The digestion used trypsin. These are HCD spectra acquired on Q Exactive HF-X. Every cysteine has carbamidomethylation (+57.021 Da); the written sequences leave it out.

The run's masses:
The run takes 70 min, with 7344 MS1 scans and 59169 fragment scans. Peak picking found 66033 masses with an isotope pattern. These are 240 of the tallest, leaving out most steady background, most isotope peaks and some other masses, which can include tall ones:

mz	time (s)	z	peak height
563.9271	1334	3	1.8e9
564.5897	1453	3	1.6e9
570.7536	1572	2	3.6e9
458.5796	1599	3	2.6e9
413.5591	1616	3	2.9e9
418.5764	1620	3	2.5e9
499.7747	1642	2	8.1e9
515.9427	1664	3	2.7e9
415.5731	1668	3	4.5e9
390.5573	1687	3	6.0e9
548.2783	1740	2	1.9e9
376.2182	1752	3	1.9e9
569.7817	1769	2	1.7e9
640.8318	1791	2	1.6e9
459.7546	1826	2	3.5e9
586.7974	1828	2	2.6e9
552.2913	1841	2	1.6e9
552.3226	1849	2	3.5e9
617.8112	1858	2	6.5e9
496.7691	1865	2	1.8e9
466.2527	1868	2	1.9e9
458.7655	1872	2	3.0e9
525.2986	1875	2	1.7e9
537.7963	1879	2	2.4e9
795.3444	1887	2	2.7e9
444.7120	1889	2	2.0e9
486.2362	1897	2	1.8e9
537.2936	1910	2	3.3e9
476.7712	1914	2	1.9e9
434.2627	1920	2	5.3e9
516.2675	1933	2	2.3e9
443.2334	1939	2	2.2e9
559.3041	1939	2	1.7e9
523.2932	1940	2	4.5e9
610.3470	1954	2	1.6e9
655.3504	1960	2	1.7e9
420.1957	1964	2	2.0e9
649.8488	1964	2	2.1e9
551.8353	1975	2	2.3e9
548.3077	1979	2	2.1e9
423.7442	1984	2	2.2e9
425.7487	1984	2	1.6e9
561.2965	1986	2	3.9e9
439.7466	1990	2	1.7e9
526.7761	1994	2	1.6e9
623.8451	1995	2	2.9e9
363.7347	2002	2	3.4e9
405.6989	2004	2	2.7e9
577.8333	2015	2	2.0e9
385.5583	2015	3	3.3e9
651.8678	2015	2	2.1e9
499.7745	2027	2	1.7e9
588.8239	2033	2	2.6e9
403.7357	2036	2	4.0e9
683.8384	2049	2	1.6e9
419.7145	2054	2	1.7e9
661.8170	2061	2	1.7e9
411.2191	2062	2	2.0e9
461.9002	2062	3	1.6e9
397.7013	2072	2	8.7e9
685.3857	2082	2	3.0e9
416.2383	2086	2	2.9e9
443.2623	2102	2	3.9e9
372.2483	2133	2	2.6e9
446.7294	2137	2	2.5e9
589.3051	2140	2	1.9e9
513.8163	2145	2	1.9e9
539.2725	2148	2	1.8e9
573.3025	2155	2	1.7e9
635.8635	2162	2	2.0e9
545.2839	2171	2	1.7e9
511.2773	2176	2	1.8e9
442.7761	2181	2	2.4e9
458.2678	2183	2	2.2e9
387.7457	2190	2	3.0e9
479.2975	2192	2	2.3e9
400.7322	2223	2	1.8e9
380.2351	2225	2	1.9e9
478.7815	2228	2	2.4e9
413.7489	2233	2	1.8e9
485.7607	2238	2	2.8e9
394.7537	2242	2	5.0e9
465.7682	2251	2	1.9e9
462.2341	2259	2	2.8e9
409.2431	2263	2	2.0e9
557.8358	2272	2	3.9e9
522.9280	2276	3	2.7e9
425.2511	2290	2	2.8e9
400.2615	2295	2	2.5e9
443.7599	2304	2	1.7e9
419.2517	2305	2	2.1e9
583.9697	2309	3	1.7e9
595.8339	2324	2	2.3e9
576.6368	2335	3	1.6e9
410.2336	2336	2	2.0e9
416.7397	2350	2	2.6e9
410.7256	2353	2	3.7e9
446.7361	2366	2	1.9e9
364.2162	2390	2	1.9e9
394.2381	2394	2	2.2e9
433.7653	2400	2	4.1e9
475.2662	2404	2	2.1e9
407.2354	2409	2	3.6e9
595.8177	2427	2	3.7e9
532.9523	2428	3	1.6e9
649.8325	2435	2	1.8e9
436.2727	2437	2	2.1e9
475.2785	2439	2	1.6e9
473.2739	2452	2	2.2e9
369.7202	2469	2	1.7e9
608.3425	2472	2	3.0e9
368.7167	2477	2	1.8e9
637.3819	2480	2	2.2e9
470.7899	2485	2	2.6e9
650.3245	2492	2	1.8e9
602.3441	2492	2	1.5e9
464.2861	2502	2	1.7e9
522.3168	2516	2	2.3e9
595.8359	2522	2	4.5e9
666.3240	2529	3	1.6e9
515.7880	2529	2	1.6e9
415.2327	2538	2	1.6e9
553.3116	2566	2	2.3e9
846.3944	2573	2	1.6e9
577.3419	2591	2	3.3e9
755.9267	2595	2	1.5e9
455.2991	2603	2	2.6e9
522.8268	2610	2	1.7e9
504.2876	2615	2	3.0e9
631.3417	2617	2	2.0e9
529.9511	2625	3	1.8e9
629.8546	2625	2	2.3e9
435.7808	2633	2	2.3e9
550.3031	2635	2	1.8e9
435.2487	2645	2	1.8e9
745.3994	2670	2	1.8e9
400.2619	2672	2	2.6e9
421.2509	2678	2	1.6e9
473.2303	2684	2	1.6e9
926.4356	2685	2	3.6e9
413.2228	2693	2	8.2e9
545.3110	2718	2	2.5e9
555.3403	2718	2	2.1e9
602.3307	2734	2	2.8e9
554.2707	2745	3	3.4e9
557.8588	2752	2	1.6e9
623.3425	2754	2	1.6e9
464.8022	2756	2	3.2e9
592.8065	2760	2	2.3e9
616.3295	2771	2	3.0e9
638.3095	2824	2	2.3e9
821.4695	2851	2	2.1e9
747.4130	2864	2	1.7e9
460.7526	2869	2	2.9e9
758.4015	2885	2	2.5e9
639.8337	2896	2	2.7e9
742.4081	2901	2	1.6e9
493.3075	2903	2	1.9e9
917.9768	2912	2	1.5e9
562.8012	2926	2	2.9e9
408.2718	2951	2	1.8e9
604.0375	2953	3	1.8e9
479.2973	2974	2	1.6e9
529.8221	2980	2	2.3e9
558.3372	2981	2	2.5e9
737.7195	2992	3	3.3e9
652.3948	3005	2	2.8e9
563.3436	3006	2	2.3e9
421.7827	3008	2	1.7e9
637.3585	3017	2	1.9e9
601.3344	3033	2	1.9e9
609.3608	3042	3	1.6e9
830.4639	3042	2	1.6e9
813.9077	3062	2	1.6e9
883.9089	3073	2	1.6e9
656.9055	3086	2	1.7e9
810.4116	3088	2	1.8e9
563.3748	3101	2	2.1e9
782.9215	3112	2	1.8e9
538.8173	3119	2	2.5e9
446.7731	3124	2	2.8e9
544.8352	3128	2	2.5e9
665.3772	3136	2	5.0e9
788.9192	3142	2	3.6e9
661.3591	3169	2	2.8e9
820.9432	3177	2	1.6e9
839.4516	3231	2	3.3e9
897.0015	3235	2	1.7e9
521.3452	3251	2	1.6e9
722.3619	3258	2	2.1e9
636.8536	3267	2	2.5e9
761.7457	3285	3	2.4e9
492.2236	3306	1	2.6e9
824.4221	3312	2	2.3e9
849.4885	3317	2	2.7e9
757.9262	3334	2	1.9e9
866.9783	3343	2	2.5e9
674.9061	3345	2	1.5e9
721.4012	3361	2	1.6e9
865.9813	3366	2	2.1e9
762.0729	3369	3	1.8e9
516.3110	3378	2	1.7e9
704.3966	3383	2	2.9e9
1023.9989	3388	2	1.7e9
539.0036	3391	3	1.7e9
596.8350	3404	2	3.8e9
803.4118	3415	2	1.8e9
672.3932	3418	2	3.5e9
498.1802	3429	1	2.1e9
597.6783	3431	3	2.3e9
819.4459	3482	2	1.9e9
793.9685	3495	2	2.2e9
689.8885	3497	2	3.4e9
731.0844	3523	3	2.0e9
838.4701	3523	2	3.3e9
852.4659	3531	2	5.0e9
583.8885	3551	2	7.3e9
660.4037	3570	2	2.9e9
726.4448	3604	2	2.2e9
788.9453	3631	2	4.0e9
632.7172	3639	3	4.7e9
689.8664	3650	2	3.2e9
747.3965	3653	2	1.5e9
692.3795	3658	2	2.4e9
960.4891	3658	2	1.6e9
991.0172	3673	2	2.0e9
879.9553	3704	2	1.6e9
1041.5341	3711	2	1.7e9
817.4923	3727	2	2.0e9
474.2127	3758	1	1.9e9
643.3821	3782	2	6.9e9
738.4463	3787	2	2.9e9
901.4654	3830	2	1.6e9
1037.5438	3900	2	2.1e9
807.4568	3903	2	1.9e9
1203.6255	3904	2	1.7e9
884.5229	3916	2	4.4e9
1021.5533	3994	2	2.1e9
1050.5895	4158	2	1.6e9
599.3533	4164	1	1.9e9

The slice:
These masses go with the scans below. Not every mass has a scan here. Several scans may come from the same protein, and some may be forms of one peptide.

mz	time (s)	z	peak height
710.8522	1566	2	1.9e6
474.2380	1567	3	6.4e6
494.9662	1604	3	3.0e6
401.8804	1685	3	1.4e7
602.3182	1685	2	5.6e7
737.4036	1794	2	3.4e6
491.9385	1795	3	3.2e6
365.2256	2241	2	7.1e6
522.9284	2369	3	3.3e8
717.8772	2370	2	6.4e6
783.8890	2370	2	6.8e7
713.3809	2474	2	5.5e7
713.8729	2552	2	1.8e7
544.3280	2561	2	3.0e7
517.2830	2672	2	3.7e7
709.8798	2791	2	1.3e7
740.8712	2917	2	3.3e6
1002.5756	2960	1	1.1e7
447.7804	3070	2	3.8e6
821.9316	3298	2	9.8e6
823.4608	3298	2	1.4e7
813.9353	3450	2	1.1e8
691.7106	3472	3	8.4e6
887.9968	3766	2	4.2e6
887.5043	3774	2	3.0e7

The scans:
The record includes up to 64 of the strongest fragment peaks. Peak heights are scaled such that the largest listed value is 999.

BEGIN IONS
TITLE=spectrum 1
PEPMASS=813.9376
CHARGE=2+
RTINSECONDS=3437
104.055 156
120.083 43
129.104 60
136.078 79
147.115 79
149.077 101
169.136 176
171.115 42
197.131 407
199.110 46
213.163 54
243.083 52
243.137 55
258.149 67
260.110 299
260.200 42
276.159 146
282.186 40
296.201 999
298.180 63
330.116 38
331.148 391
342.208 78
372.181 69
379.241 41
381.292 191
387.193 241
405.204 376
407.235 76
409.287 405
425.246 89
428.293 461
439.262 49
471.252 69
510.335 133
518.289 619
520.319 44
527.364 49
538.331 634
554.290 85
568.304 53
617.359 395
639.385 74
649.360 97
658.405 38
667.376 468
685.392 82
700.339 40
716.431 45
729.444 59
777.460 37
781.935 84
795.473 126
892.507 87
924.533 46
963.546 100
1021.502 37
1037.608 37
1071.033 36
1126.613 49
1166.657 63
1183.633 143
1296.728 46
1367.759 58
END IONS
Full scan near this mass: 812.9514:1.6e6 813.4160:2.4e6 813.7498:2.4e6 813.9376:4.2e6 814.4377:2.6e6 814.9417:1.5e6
Possible identities: {"MQALGYAYAMVPAIK": 0.99}
Fragment matches:
428.293  y4
331.148  b3
260.110  b2
104.055  imm. M
1183.633  y11
510.335  y5-NH3
963.546  y9
892.507  y8
136.078  imm. Y
147.115  y1
129.104  y1-H2O
729.444  y7
1367.759  y13
243.083  b2-NH3
527.364  y5
1126.613  y10
1296.728  y12
260.200  y2
282.186  int PAI
658.405  y6

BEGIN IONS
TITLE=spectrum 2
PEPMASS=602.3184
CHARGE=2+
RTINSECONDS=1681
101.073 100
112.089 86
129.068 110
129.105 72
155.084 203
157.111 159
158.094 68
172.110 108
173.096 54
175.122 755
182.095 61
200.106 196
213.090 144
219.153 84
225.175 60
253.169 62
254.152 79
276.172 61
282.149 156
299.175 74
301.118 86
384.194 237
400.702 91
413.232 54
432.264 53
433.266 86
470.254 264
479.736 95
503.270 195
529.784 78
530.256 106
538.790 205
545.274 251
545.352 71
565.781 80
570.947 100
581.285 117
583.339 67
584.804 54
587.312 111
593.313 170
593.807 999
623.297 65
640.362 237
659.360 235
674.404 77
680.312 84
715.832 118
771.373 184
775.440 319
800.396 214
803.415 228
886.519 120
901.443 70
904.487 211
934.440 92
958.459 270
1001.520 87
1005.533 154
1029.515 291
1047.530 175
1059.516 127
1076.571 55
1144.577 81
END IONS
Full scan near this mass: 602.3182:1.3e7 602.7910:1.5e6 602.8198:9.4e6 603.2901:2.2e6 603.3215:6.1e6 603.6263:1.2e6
Possible identities: {"RLYPEGSPER": 0.99}
Fragment matches:
593.807  precursor-NH3^2+
175.122  y1
1029.515  b9
545.274  y5
384.194  y3-NH3
659.360  b5
803.415  b7
771.373  y7
1047.530  y9
593.313  precursor-H2O^2+
157.111  y1-H2O
934.440  y8
1001.520  a9
433.266  b3
112.089  imm. R-NH3
158.094  y1-NH3
253.169  b2-NH3

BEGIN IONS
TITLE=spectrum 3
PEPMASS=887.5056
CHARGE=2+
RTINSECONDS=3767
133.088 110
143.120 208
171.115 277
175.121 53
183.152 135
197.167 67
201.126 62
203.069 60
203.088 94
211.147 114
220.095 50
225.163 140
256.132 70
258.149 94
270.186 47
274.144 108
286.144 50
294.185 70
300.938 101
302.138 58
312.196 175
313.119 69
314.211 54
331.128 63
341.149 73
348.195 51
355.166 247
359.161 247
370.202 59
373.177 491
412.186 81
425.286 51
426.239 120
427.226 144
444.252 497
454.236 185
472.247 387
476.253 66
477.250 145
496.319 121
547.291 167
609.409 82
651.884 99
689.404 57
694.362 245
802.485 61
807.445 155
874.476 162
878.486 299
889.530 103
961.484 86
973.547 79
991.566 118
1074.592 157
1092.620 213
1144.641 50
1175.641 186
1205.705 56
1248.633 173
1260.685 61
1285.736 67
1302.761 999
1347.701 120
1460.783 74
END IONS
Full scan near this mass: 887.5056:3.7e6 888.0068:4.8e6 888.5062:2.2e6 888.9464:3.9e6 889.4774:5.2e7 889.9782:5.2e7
Possible identities: {"GLSDVPITIAIFAQNSK": 0.99}
Fragment matches:
1302.761  y12
444.252  a5
373.177  b4
472.247  b5
878.486  y8
171.115  b2
355.166  b4-H2O
694.362  y6
1092.620  y10
143.120  a2
454.236  b5-H2O
312.196  int PIT
547.291  y5
807.445  y7
183.152  int PI-CO
496.319  int PITIA
991.566  y9
211.147  int PI
651.884  y12^2+
258.149  b3
609.409  int PITIAI
294.185  int PIT-H2O
1285.736  y12-NH3
476.253  y4
201.126  int LS
203.069  int SD
302.138  int SDV
1205.705  y11
348.195  y3
Another precursor seems to contribute: MALGDLTTVTEDLQIR (2+, m/z 888.48): y1 175.121, b2 203.088, y7 874.476, y8 973.547, y9 1074.592, y10 1175.641, y13 1460.783

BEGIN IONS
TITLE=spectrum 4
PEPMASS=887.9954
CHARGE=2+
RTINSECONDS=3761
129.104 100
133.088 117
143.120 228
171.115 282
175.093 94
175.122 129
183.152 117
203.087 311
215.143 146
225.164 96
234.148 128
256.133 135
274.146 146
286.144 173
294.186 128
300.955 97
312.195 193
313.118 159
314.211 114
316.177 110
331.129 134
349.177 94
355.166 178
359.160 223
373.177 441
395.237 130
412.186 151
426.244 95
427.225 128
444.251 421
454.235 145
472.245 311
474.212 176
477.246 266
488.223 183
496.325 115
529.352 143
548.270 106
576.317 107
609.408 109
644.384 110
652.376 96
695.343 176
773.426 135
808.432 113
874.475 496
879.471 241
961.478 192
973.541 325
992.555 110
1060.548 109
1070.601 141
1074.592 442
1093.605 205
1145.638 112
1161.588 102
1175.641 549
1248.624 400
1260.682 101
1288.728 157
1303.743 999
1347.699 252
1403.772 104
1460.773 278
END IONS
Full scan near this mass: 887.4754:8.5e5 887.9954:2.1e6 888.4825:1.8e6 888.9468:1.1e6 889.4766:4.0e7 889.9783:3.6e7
Against scan 3, the neutral mass is about 0.98 Da heavier. Shared peaks include scan 3's b2, b4 and b5. Moved by the same mass: scan 3's y3 to 349.177, y5 to 548.270, y6 to 695.343, y7 to 808.432, y8 to 879.471.
Possible identities: {"GLSDVPITIAIFAQN(deam)SK": 0.98}
Fragment matches:
1303.743  y12
373.177  b4
444.251  a5
472.245  b5
171.115  b2
879.471  y8
143.120  a2
1093.605  y10
312.195  int PIT
355.166  b4-H2O
695.343  y6
313.118  int QN(deam)S-H2O
454.235  b5-H2O
331.129  int QN(deam)S
294.186  int PIT-H2O
234.148  y2
808.432  y7
992.555  y9
609.408  int PITIAI
548.270  y5
129.104  y1-H2O
652.376  y12^2+
349.177  y3

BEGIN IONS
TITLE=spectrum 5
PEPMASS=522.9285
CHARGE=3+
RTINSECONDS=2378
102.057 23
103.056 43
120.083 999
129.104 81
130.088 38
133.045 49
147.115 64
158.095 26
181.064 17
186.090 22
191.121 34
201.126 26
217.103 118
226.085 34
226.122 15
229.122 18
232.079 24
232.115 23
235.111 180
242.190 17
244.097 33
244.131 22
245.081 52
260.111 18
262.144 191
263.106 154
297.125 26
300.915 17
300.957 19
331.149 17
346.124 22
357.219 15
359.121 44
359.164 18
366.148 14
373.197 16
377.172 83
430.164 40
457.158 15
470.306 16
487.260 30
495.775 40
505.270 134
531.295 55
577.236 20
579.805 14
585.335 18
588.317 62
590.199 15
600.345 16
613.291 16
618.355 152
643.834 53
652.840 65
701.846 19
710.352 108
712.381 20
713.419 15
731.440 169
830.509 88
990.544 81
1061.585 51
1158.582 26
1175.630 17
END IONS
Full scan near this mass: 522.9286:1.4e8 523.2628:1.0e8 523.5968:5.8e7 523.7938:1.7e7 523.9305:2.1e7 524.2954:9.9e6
Possible identities: {"FDENACVIIKDDK": 0.99}
Fragment matches:
120.083  imm. F
262.144  y2
235.111  a2
731.440  y6
263.106  b2
618.355  y5
505.270  y4
710.352  y12^2+
830.509  y7
377.172  y3
990.544  y8
129.104  y1-H2O
652.840  y11^2+
147.115  y1
588.317  y10^2+
531.295  y9^2+
643.834  y11-H2O^2+
245.081  int DE
1061.585  y9
133.045  imm. C(cam)
495.775  y8^2+
430.164  int DENA
130.088  y1-NH3
226.085  int EN-H2O
244.097  int EN
487.260  y4-H2O
158.095  int NA-CO
232.079  int AC
232.115  int CV-CO
102.057  imm. E
186.090  int NA
244.131  y2-H2O
346.124  int NAC
577.236  b5
701.846  y12-NH3^2+
260.111  int CV
359.164  y3-H2O
331.149  int ACV
1175.630  y10
242.190  int IK
600.345  y5-H2O
373.197  int CVI
470.306  int IIKD
357.219  y6-H2O^2+
579.805  y10-NH3^2+

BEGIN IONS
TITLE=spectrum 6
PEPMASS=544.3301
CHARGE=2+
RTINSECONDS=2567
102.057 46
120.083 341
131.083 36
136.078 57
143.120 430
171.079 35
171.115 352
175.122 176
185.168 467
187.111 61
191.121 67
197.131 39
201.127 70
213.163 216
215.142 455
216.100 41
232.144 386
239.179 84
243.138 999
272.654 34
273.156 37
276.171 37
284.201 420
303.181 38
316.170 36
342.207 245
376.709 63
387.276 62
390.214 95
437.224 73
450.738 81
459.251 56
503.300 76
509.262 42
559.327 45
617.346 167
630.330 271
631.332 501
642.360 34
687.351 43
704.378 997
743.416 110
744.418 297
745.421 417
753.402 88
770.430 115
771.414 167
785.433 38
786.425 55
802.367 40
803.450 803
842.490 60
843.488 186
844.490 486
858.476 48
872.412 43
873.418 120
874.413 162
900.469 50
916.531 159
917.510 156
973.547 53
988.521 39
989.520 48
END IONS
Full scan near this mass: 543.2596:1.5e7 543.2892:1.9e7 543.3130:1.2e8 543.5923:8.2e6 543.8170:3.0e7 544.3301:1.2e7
Possible identities: {"GLIVSNLNTR picked at isotope +1": 0.99}
Fragment matches:
704.378  y6
803.450  y7
143.120  a2
284.201  b3
171.115  b2
175.122  y1
617.346  y5
916.531  y8
390.214  y3
503.300  y4
786.425  y7-NH3
687.351  y6-NH3
785.433  y7-H2O
276.171  y2

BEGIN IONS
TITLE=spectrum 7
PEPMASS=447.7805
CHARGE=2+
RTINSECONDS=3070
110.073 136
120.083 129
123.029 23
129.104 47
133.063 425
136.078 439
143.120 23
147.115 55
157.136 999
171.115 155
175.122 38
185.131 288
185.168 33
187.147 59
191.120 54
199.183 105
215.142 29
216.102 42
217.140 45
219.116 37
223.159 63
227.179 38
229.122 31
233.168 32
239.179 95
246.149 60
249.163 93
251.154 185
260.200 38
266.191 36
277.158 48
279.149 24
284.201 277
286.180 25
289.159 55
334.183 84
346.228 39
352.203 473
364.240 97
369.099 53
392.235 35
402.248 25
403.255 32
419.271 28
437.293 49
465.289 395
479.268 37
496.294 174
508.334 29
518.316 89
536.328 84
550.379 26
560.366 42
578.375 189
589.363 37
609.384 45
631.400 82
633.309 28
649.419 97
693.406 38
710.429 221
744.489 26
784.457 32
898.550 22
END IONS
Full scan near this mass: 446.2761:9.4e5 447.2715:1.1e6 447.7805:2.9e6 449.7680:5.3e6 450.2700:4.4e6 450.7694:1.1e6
Possible identities: {"ALTIHILN": 0.99}
Fragment matches:
157.136  a2
352.203  int TIH
133.063  y1
465.289  int LTIH
185.131  b2
710.429  y6
251.154  int IH
496.294  y4
110.073  imm. H
199.183  int IL-CO
649.419  b6
364.240  int IHI
518.316  b5-H2O
536.328  b5
631.400  b6-H2O
223.159  int IH-CO
246.149  y2
187.147  int LT-CO
609.384  y5
693.406  y6-NH3
227.179  int IL
479.268  y4-NH3
403.255  y7-H2O^2+
229.122  y2-NH3
215.142  int LT
508.334  a5
744.489  b7-H2O
286.180  b3

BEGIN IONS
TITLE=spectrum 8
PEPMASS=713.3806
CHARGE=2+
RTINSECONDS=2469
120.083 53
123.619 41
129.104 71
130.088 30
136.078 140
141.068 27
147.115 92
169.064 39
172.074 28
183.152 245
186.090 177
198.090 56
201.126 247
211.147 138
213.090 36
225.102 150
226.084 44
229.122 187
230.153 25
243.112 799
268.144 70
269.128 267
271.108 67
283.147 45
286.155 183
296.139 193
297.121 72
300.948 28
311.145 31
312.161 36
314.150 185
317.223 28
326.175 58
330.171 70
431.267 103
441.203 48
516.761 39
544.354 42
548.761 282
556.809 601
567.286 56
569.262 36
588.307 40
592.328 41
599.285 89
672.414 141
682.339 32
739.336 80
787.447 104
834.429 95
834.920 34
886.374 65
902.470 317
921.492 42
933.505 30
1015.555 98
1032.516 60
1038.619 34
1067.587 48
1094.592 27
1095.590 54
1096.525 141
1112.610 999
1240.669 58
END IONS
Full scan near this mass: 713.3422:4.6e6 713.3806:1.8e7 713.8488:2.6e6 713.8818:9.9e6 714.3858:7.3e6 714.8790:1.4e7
Possible identities: {"ANGAPIDDGAINGIK": 0.99}
Fragment matches:
1112.610  y11
243.112  b3
556.809  y11^2+
902.470  y9
201.126  int ID-CO
183.152  int PI-CO
296.139  b4-H2O
229.122  int ID
314.150  b4
286.155  a4
186.090  b2
225.102  b3-H2O
672.414  y7
211.147  int PI
787.447  y8
431.267  y4
1015.555  y10
147.115  y1
297.121  b4-NH3
129.104  y1-H2O
1240.669  y13
326.175  int PID
1095.590  y11-NH3
441.203  int PIDD
226.084  b3-NH3
544.354  y5
592.328  y12^2+
169.064  b2-NH3
569.262  int PIDDGA
130.088  y1-NH3
172.074  int NG
317.223  y3
1094.592  y11-H2O

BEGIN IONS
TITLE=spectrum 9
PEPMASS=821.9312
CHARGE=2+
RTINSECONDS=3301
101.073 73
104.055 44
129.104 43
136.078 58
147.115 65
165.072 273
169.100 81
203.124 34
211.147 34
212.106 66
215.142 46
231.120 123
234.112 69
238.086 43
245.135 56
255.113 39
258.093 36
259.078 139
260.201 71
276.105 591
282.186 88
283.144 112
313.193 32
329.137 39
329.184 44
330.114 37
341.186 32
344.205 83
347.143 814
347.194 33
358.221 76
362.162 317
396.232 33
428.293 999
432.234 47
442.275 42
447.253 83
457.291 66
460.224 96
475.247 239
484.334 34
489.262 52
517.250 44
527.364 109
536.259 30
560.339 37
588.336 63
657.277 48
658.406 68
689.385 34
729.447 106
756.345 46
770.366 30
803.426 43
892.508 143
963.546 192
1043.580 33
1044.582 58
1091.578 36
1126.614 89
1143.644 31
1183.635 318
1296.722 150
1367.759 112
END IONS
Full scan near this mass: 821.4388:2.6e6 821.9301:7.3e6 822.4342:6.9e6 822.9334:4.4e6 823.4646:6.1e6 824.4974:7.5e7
Against scan 1, the neutral mass is about 15.99 Da heavier. Recurring here: that scan's y6, y7, y8, y9, y10, y11, y12 and y13. Moved by the same mass: scan 1's b2 to 276.105, b3 to 347.143.
Possible identities: {"M(ox)QALGYAYAMVPAIK": 0.99}
Fragment matches:
428.293  y4
347.143  b3
276.105  b2
1183.635  y11
963.546  y9
1296.722  y12
892.508  y8
259.078  b2-NH3
231.120  int MV
283.144  b3-CH4SO
1367.759  y13
527.364  y5
729.447  y7
460.224  b4
1126.614  y10
282.186  int PAI
169.100  int PA
101.073  imm. Q
260.201  y2
658.406  y6
212.106  b2-CH4SO
147.115  y1
136.078  imm. Y
432.234  a4
517.250  b5
104.055  imm. M
129.104  y1-H2O
330.114  b3-NH3
258.093  b2-H2O
203.124  int MV-CO
396.232  b4-CH4SO
313.193  int QAL

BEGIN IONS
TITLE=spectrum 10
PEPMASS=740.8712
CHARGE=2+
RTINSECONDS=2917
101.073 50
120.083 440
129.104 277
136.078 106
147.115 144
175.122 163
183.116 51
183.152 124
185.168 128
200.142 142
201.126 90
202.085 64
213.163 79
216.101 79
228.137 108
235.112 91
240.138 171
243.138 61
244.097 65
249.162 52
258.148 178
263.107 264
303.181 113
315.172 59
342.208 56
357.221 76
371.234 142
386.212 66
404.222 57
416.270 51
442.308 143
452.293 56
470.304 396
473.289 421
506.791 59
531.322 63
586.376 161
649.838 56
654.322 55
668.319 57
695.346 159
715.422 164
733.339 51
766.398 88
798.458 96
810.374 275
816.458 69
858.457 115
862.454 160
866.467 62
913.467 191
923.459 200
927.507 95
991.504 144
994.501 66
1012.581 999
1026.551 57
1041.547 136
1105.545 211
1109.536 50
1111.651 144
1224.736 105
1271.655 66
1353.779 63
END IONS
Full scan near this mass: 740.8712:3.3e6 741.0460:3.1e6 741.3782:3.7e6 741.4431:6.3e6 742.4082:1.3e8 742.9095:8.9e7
Possible identities: {"FDINEM(ox)EIGLQR": 0.99}
Fragment matches:
120.083  imm. F
473.289  y4
263.107  b2
1105.545  y9
715.422  y6
175.122  y1
586.376  y5
862.454  y7
991.504  y8
1041.547  y9-CH4SO
303.181  y2
798.458  y7-CH4SO
927.507  y8-CH4SO
235.112  a2
416.270  y3
101.073  imm. Q
Another precursor seems to contribute: KEIVPVGEVGDLVK (2+, m/z 741.44): y1 147.115, b2 258.148, b3 371.234, b4 470.304, y5 531.322, y8 816.458, y10 1012.581, y11 1111.651, y12 1224.736, y13 1353.779

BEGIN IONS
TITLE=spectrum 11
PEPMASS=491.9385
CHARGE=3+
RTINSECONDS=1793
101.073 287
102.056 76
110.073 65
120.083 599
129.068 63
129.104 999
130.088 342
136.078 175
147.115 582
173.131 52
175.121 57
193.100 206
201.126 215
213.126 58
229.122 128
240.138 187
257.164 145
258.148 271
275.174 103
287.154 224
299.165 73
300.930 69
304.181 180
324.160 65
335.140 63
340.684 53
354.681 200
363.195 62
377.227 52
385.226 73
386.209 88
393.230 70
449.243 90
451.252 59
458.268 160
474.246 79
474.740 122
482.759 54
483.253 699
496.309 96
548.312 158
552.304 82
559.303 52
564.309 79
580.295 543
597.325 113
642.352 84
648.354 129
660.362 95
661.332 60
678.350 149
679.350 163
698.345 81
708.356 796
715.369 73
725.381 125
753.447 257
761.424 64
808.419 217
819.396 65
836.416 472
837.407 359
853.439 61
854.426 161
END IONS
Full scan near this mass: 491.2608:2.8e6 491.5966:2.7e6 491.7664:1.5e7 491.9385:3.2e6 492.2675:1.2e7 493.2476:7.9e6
Possible identities: {"KISETTVQEPVDK": 0.90}
Fragment matches:
129.104  y1-H2O
147.115  y1
130.088  y1-NH3
101.073  imm. Q
458.268  b4
660.362  b6
449.243  y8-H2O^2+
642.352  b6-H2O
698.345  y6-NH3
102.056  imm. E
715.369  y6
559.303  b5
Another precursor seems to contribute: FRFEQQK (2+, m/z 491.77): y2 275.174, b2 304.181, b3 451.252, b4 580.295, y5 679.350, b5 708.356, b6 836.416

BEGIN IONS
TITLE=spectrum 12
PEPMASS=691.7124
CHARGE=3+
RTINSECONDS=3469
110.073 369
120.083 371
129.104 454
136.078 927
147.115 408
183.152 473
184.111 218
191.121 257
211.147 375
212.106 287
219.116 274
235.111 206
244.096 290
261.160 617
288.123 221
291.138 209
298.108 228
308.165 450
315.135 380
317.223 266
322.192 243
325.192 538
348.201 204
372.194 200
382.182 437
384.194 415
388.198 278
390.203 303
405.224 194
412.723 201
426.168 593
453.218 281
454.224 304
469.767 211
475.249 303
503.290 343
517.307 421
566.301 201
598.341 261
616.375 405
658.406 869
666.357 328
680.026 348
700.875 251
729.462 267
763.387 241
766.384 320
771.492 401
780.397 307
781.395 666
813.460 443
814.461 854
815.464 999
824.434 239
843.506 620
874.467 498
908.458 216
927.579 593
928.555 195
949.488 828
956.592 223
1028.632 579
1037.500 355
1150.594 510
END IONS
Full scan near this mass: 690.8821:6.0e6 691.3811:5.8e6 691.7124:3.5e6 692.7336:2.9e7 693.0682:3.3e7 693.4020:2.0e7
Possible identities: {"NPIYLAHILEQNYLENK picked at isotope +1": 0.99}
Fragment matches:
136.078  imm. Y
781.395  y6 isotope
261.160  y2
325.192  b3
1150.594  y9
874.467  y14^2+
129.104  y1-H2O
308.165  b3-NH3
147.115  y1
110.073  imm. H
1037.500  y8
503.290  y4
666.357  y5
780.397  y6
390.203  y3
212.106  b2
700.875  y11^2+
322.192  int LAH
184.111  a2
908.458  y7
372.194  y3-H2O
405.224  b7^2+

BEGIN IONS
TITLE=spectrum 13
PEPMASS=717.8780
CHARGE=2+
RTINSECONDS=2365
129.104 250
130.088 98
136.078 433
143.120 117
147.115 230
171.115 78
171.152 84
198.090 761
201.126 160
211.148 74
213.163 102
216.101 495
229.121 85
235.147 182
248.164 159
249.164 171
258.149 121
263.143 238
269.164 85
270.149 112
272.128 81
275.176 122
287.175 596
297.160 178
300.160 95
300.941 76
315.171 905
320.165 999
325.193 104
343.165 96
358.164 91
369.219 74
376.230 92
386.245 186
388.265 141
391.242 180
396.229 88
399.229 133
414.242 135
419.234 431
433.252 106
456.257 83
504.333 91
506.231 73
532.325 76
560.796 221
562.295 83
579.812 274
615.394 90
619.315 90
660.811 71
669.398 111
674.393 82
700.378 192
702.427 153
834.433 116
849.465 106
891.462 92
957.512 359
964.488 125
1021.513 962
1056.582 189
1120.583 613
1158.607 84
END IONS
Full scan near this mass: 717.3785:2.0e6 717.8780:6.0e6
Possible identities: {"GSAVVGDM(ox)SGGLLQK": 0.99}
Fragment matches:
1021.513  y10
315.171  b4
198.090  b3-H2O
1120.583  y11
287.175  a4
216.101  b3
957.512  y10-CH4SO
129.104  y1-H2O
147.115  y1
560.796  y11^2+
1056.582  y11-CH4SO
386.245  a5
297.160  b4-H2O
702.427  y7
388.265  y3
414.242  b5
964.488  y9
275.176  y2
258.149  y2-NH3
143.120  int AV-CO
849.465  y8
130.088  y1-NH3
615.394  y6
396.229  b5-H2O
272.128  int VGD
171.115  int AV

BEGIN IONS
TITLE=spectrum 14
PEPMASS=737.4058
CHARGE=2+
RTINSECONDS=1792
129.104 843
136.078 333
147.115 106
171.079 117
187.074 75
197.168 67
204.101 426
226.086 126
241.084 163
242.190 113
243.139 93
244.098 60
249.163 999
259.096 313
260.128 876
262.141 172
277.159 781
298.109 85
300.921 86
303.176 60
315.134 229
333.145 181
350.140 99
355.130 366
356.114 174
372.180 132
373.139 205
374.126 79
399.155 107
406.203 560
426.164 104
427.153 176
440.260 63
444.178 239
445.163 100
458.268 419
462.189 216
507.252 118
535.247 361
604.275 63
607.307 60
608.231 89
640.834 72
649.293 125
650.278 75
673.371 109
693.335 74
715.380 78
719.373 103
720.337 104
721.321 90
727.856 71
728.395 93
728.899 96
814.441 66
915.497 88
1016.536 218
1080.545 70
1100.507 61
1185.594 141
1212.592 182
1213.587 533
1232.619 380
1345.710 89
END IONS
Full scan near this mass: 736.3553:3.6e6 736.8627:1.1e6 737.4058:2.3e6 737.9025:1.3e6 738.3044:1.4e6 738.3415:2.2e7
Possible identities: {"KISETTVQEPVDK": 0.90}
Fragment matches:
129.104  y1-H2O
458.268  b4
1232.619  y11
1016.536  b9
262.141  y2
242.190  b2
147.115  y1
728.899  precursor-H2O^2+ isotope
728.395  precursor-H2O^2+
1345.710  y12
915.497  y8
814.441  y7
440.260  b4-H2O

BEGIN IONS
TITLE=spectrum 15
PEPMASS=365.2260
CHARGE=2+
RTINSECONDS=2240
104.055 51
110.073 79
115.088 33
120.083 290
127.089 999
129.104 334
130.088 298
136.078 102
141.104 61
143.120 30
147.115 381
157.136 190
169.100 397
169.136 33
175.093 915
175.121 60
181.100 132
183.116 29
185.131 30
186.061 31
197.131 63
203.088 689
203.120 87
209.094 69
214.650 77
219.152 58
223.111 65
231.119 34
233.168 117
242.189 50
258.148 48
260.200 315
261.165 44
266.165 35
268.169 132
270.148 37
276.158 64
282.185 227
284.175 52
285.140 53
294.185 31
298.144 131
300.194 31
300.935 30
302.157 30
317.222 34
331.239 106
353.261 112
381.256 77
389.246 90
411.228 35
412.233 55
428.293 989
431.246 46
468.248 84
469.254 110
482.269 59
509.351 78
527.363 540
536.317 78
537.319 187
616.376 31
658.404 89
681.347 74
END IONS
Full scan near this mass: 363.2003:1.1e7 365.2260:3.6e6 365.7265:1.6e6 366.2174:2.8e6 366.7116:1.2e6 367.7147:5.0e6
Relative to scan 1, the neutral mass is about 897.42 Da lighter. Shared peaks include that scan's y1, y2, y4, y5 and y6.
Possible identities: {"AMVPAIK": 0.99}
Fragment matches:
428.293  y4
175.093  a2
203.088  b2
527.363  y5
169.100  int PA
147.115  y1
129.104  y1-H2O
260.200  y2
130.088  y1-NH3
282.185  int PAI
157.136  int AI-CO
268.169  int VPA
331.239  y3
658.404  y6
381.256  int VPAI
214.650  y4^2+
197.131  int VP
141.104  int PA-CO
104.055  imm. M
242.189  y2-H2O
231.119  int MV
169.136  int VP-CO
302.157  b3
185.131  int AI

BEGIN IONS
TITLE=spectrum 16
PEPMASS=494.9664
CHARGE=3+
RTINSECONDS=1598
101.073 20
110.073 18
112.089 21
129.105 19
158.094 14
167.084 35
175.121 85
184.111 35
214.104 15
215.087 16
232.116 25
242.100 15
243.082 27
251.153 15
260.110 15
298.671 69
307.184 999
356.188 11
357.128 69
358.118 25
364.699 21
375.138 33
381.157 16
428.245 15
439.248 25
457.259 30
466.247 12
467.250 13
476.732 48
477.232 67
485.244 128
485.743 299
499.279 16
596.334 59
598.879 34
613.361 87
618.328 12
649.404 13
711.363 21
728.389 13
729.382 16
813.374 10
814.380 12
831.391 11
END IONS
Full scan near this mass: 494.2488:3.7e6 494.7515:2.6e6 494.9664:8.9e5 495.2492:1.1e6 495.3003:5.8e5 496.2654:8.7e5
Possible identities: {"NATPGGVVKKGEVVK": 0.60, "something else": 0.40}
Fragment matches:
598.879  y12^2+
457.259  y4-NH3
158.094  a2
649.404  y13^2+

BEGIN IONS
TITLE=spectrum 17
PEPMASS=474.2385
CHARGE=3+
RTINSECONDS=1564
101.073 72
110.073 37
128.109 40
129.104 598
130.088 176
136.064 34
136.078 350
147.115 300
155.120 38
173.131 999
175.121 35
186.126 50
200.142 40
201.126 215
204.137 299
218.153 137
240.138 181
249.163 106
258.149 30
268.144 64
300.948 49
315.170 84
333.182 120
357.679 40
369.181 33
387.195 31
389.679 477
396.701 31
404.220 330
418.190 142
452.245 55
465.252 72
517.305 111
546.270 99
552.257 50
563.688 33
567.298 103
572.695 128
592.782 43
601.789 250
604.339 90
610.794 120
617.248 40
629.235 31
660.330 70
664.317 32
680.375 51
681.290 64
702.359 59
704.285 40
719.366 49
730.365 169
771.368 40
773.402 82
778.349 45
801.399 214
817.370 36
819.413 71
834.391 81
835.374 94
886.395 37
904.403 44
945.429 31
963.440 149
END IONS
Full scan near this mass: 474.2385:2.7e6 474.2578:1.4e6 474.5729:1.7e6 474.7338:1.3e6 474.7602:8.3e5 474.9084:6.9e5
Possible identities: {"TVEKEDDSLAEGK": 0.99}
Fragment matches:
173.131  a2
129.104  y1-H2O
404.220  y4
147.115  y1
204.137  y2
601.789  y11-H2O^2+
201.126  b2
240.138  int EK-H2O
130.088  y1-NH3
963.440  y9
610.794  y11^2+
333.182  y3
517.305  y5
546.270  y10^2+
604.339  y6
315.170  y3-H2O
834.391  y8
660.330  y12^2+
186.126  y2-H2O
719.366  y7
904.403  b8
886.395  b8-H2O
817.370  b7
387.195  y4-NH3
945.429  y9-H2O
258.149  int EK

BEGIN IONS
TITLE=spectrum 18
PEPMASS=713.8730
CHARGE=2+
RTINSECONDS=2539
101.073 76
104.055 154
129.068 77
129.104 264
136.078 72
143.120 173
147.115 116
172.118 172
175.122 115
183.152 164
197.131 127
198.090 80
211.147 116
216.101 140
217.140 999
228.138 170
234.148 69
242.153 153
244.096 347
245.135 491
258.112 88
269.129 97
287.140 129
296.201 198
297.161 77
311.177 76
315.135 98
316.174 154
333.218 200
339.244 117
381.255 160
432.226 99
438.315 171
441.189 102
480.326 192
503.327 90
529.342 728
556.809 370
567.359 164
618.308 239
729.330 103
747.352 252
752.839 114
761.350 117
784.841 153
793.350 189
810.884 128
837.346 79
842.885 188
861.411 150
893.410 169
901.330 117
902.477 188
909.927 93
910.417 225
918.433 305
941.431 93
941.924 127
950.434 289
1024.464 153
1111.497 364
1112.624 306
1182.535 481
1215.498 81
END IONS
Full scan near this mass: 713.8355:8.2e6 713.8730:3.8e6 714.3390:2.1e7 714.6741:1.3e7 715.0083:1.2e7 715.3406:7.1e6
Possible identities: none found

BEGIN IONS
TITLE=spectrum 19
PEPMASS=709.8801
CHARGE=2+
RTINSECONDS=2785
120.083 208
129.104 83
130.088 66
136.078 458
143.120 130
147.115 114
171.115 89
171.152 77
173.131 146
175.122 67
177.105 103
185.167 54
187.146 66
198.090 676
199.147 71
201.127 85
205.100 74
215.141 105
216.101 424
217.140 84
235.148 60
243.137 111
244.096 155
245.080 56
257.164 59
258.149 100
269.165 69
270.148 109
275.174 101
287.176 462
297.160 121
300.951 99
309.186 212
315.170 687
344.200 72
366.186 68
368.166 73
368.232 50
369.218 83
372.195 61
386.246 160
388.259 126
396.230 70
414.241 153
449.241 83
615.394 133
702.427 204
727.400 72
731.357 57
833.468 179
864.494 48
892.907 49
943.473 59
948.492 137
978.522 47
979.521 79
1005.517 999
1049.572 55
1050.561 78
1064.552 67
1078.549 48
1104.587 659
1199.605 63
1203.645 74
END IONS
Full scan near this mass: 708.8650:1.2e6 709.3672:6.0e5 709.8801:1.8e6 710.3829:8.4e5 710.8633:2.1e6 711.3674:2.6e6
Relative to scan 13, this peptide measures about 16.00 Da lighter. Recurring here: scan 13's b3, b4, b5, y1, y2, y3, y6 and y7. Moved by the same mass: that scan's y8 to 833.468, y9 to 948.492, y10 to 1005.517, y11 to 1104.587.
Possible identities: {"GSAVVGDMSGGLLQK": 0.99}
Fragment matches:
1005.517  y10
315.170  b4
198.090  b3-H2O
1104.587  y11
287.176  a4
216.101  b3
702.427  y7
833.468  y8
386.246  a5
414.241  b5
948.492  y9
615.394  y6
143.120  int AV-CO
388.259  y3
297.160  b4-H2O
147.115  y1
275.174  y2
258.149  y2-NH3
171.115  int AV
129.104  y1-H2O
171.152  int VV-CO
1203.645  y12
199.147  int VV
396.230  b5-H2O
130.088  y1-NH3
257.164  y2-H2O

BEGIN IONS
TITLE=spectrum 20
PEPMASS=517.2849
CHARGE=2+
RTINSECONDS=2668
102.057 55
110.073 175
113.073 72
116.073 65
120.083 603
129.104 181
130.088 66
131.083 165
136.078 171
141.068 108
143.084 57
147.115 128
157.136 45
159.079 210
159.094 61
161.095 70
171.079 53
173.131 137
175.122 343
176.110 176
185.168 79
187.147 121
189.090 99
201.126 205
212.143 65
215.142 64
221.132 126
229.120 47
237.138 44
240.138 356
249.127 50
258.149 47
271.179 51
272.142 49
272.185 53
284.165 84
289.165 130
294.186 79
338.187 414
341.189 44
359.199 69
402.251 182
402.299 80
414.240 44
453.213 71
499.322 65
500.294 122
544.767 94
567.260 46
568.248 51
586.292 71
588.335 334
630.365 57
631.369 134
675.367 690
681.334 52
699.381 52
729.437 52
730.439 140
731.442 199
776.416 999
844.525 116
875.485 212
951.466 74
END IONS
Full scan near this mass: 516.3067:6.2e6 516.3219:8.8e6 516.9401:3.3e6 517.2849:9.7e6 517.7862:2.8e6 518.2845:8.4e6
Possible identities: {"GTVTSWLNR": 0.99}
Fragment matches:
776.416  y6
675.367  y5
338.187  y5^2+
240.138  b3-H2O
175.122  y1
588.335  y4
875.485  y7
159.079  b2
201.126  int TV
402.251  y3
131.083  a2
173.131  int TV-CO
289.165  y2
141.068  b2-H2O
189.090  int TS
161.095  int TS-CO
359.199  b4
159.094  imm. W
171.079  int TS-H2O
272.142  y2-NH3
258.149  b3
341.189  b4-H2O

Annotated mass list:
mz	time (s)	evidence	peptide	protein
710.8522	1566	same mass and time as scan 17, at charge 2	TVEKEDDSLAEGK	G5 domain-containing protein (A0A1D2KGJ2)
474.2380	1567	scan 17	TVEKEDDSLAEGK	G5 domain-containing protein (A0A1D2KGJ2)
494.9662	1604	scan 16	NATPGGVVKKGEVVK (uncertain)	rplNA, if the peptide is right
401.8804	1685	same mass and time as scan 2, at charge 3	RLYPEGSPER	levG
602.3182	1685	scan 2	RLYPEGSPER	levG
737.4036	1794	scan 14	KISETTVQEPVDK	G5 domain-containing protein (A0A1D2KGJ2)
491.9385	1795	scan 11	KISETTVQEPVDK	G5 domain-containing protein (A0A1D2KGJ2)
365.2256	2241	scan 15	AMVPAIK	levG
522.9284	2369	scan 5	FDENACVIIKDDK	rplNA
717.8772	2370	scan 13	GSAVVGDM(ox)SGGLLQK	levG
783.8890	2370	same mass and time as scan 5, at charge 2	FDENACVIIKDDK	rplNA
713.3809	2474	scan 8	ANGAPIDDGAINGIK	levG
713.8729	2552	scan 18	unknown	-
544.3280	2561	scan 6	GLIVSNLNTR picked at isotope +1	yerH
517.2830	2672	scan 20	GTVTSWLNR	yerH
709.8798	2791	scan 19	GSAVVGDMSGGLLQK	levG
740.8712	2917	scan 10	FDINEM(ox)EIGLQR	yerH
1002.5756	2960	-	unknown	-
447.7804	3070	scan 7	ALTIHILN	G5 domain-containing protein (A0A1D2KGJ2)
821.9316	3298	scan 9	M(ox)QALGYAYAMVPAIK	levG
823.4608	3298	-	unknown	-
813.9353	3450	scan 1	MQALGYAYAMVPAIK	levG
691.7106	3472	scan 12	NPIYLAHILEQNYLENK picked at isotope +1	yerH
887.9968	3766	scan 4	GLSDVPITIAIFAQN(deam)SK	yerH
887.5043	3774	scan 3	GLSDVPITIAIFAQNSK	yerH

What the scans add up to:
- Scans 1, 2, 8, 9, 13, 15 and 19: 5 peptides of PTS mannose transporter subunit IID (levG, A0A1D2KE59). These scans cover residues 36-60, 93-107 and 172-186 of its 281 residues.
- Scans 3, 4, 6, 10, 12 and 20: 5 peptides of Putative lipoprotein (yerH, A0A1D2KNC1). These scans cover residues 65-86, 108-116, 148-164 and 223-239 of its 387 residues.
- Scans 7, 11, 14 and 17: 3 peptides of G5 domain-containing protein (CNY62_06125, A0A1D2KGJ2). These scans cover residues 133-145, 175-187 and 318-325 of its 325 residues.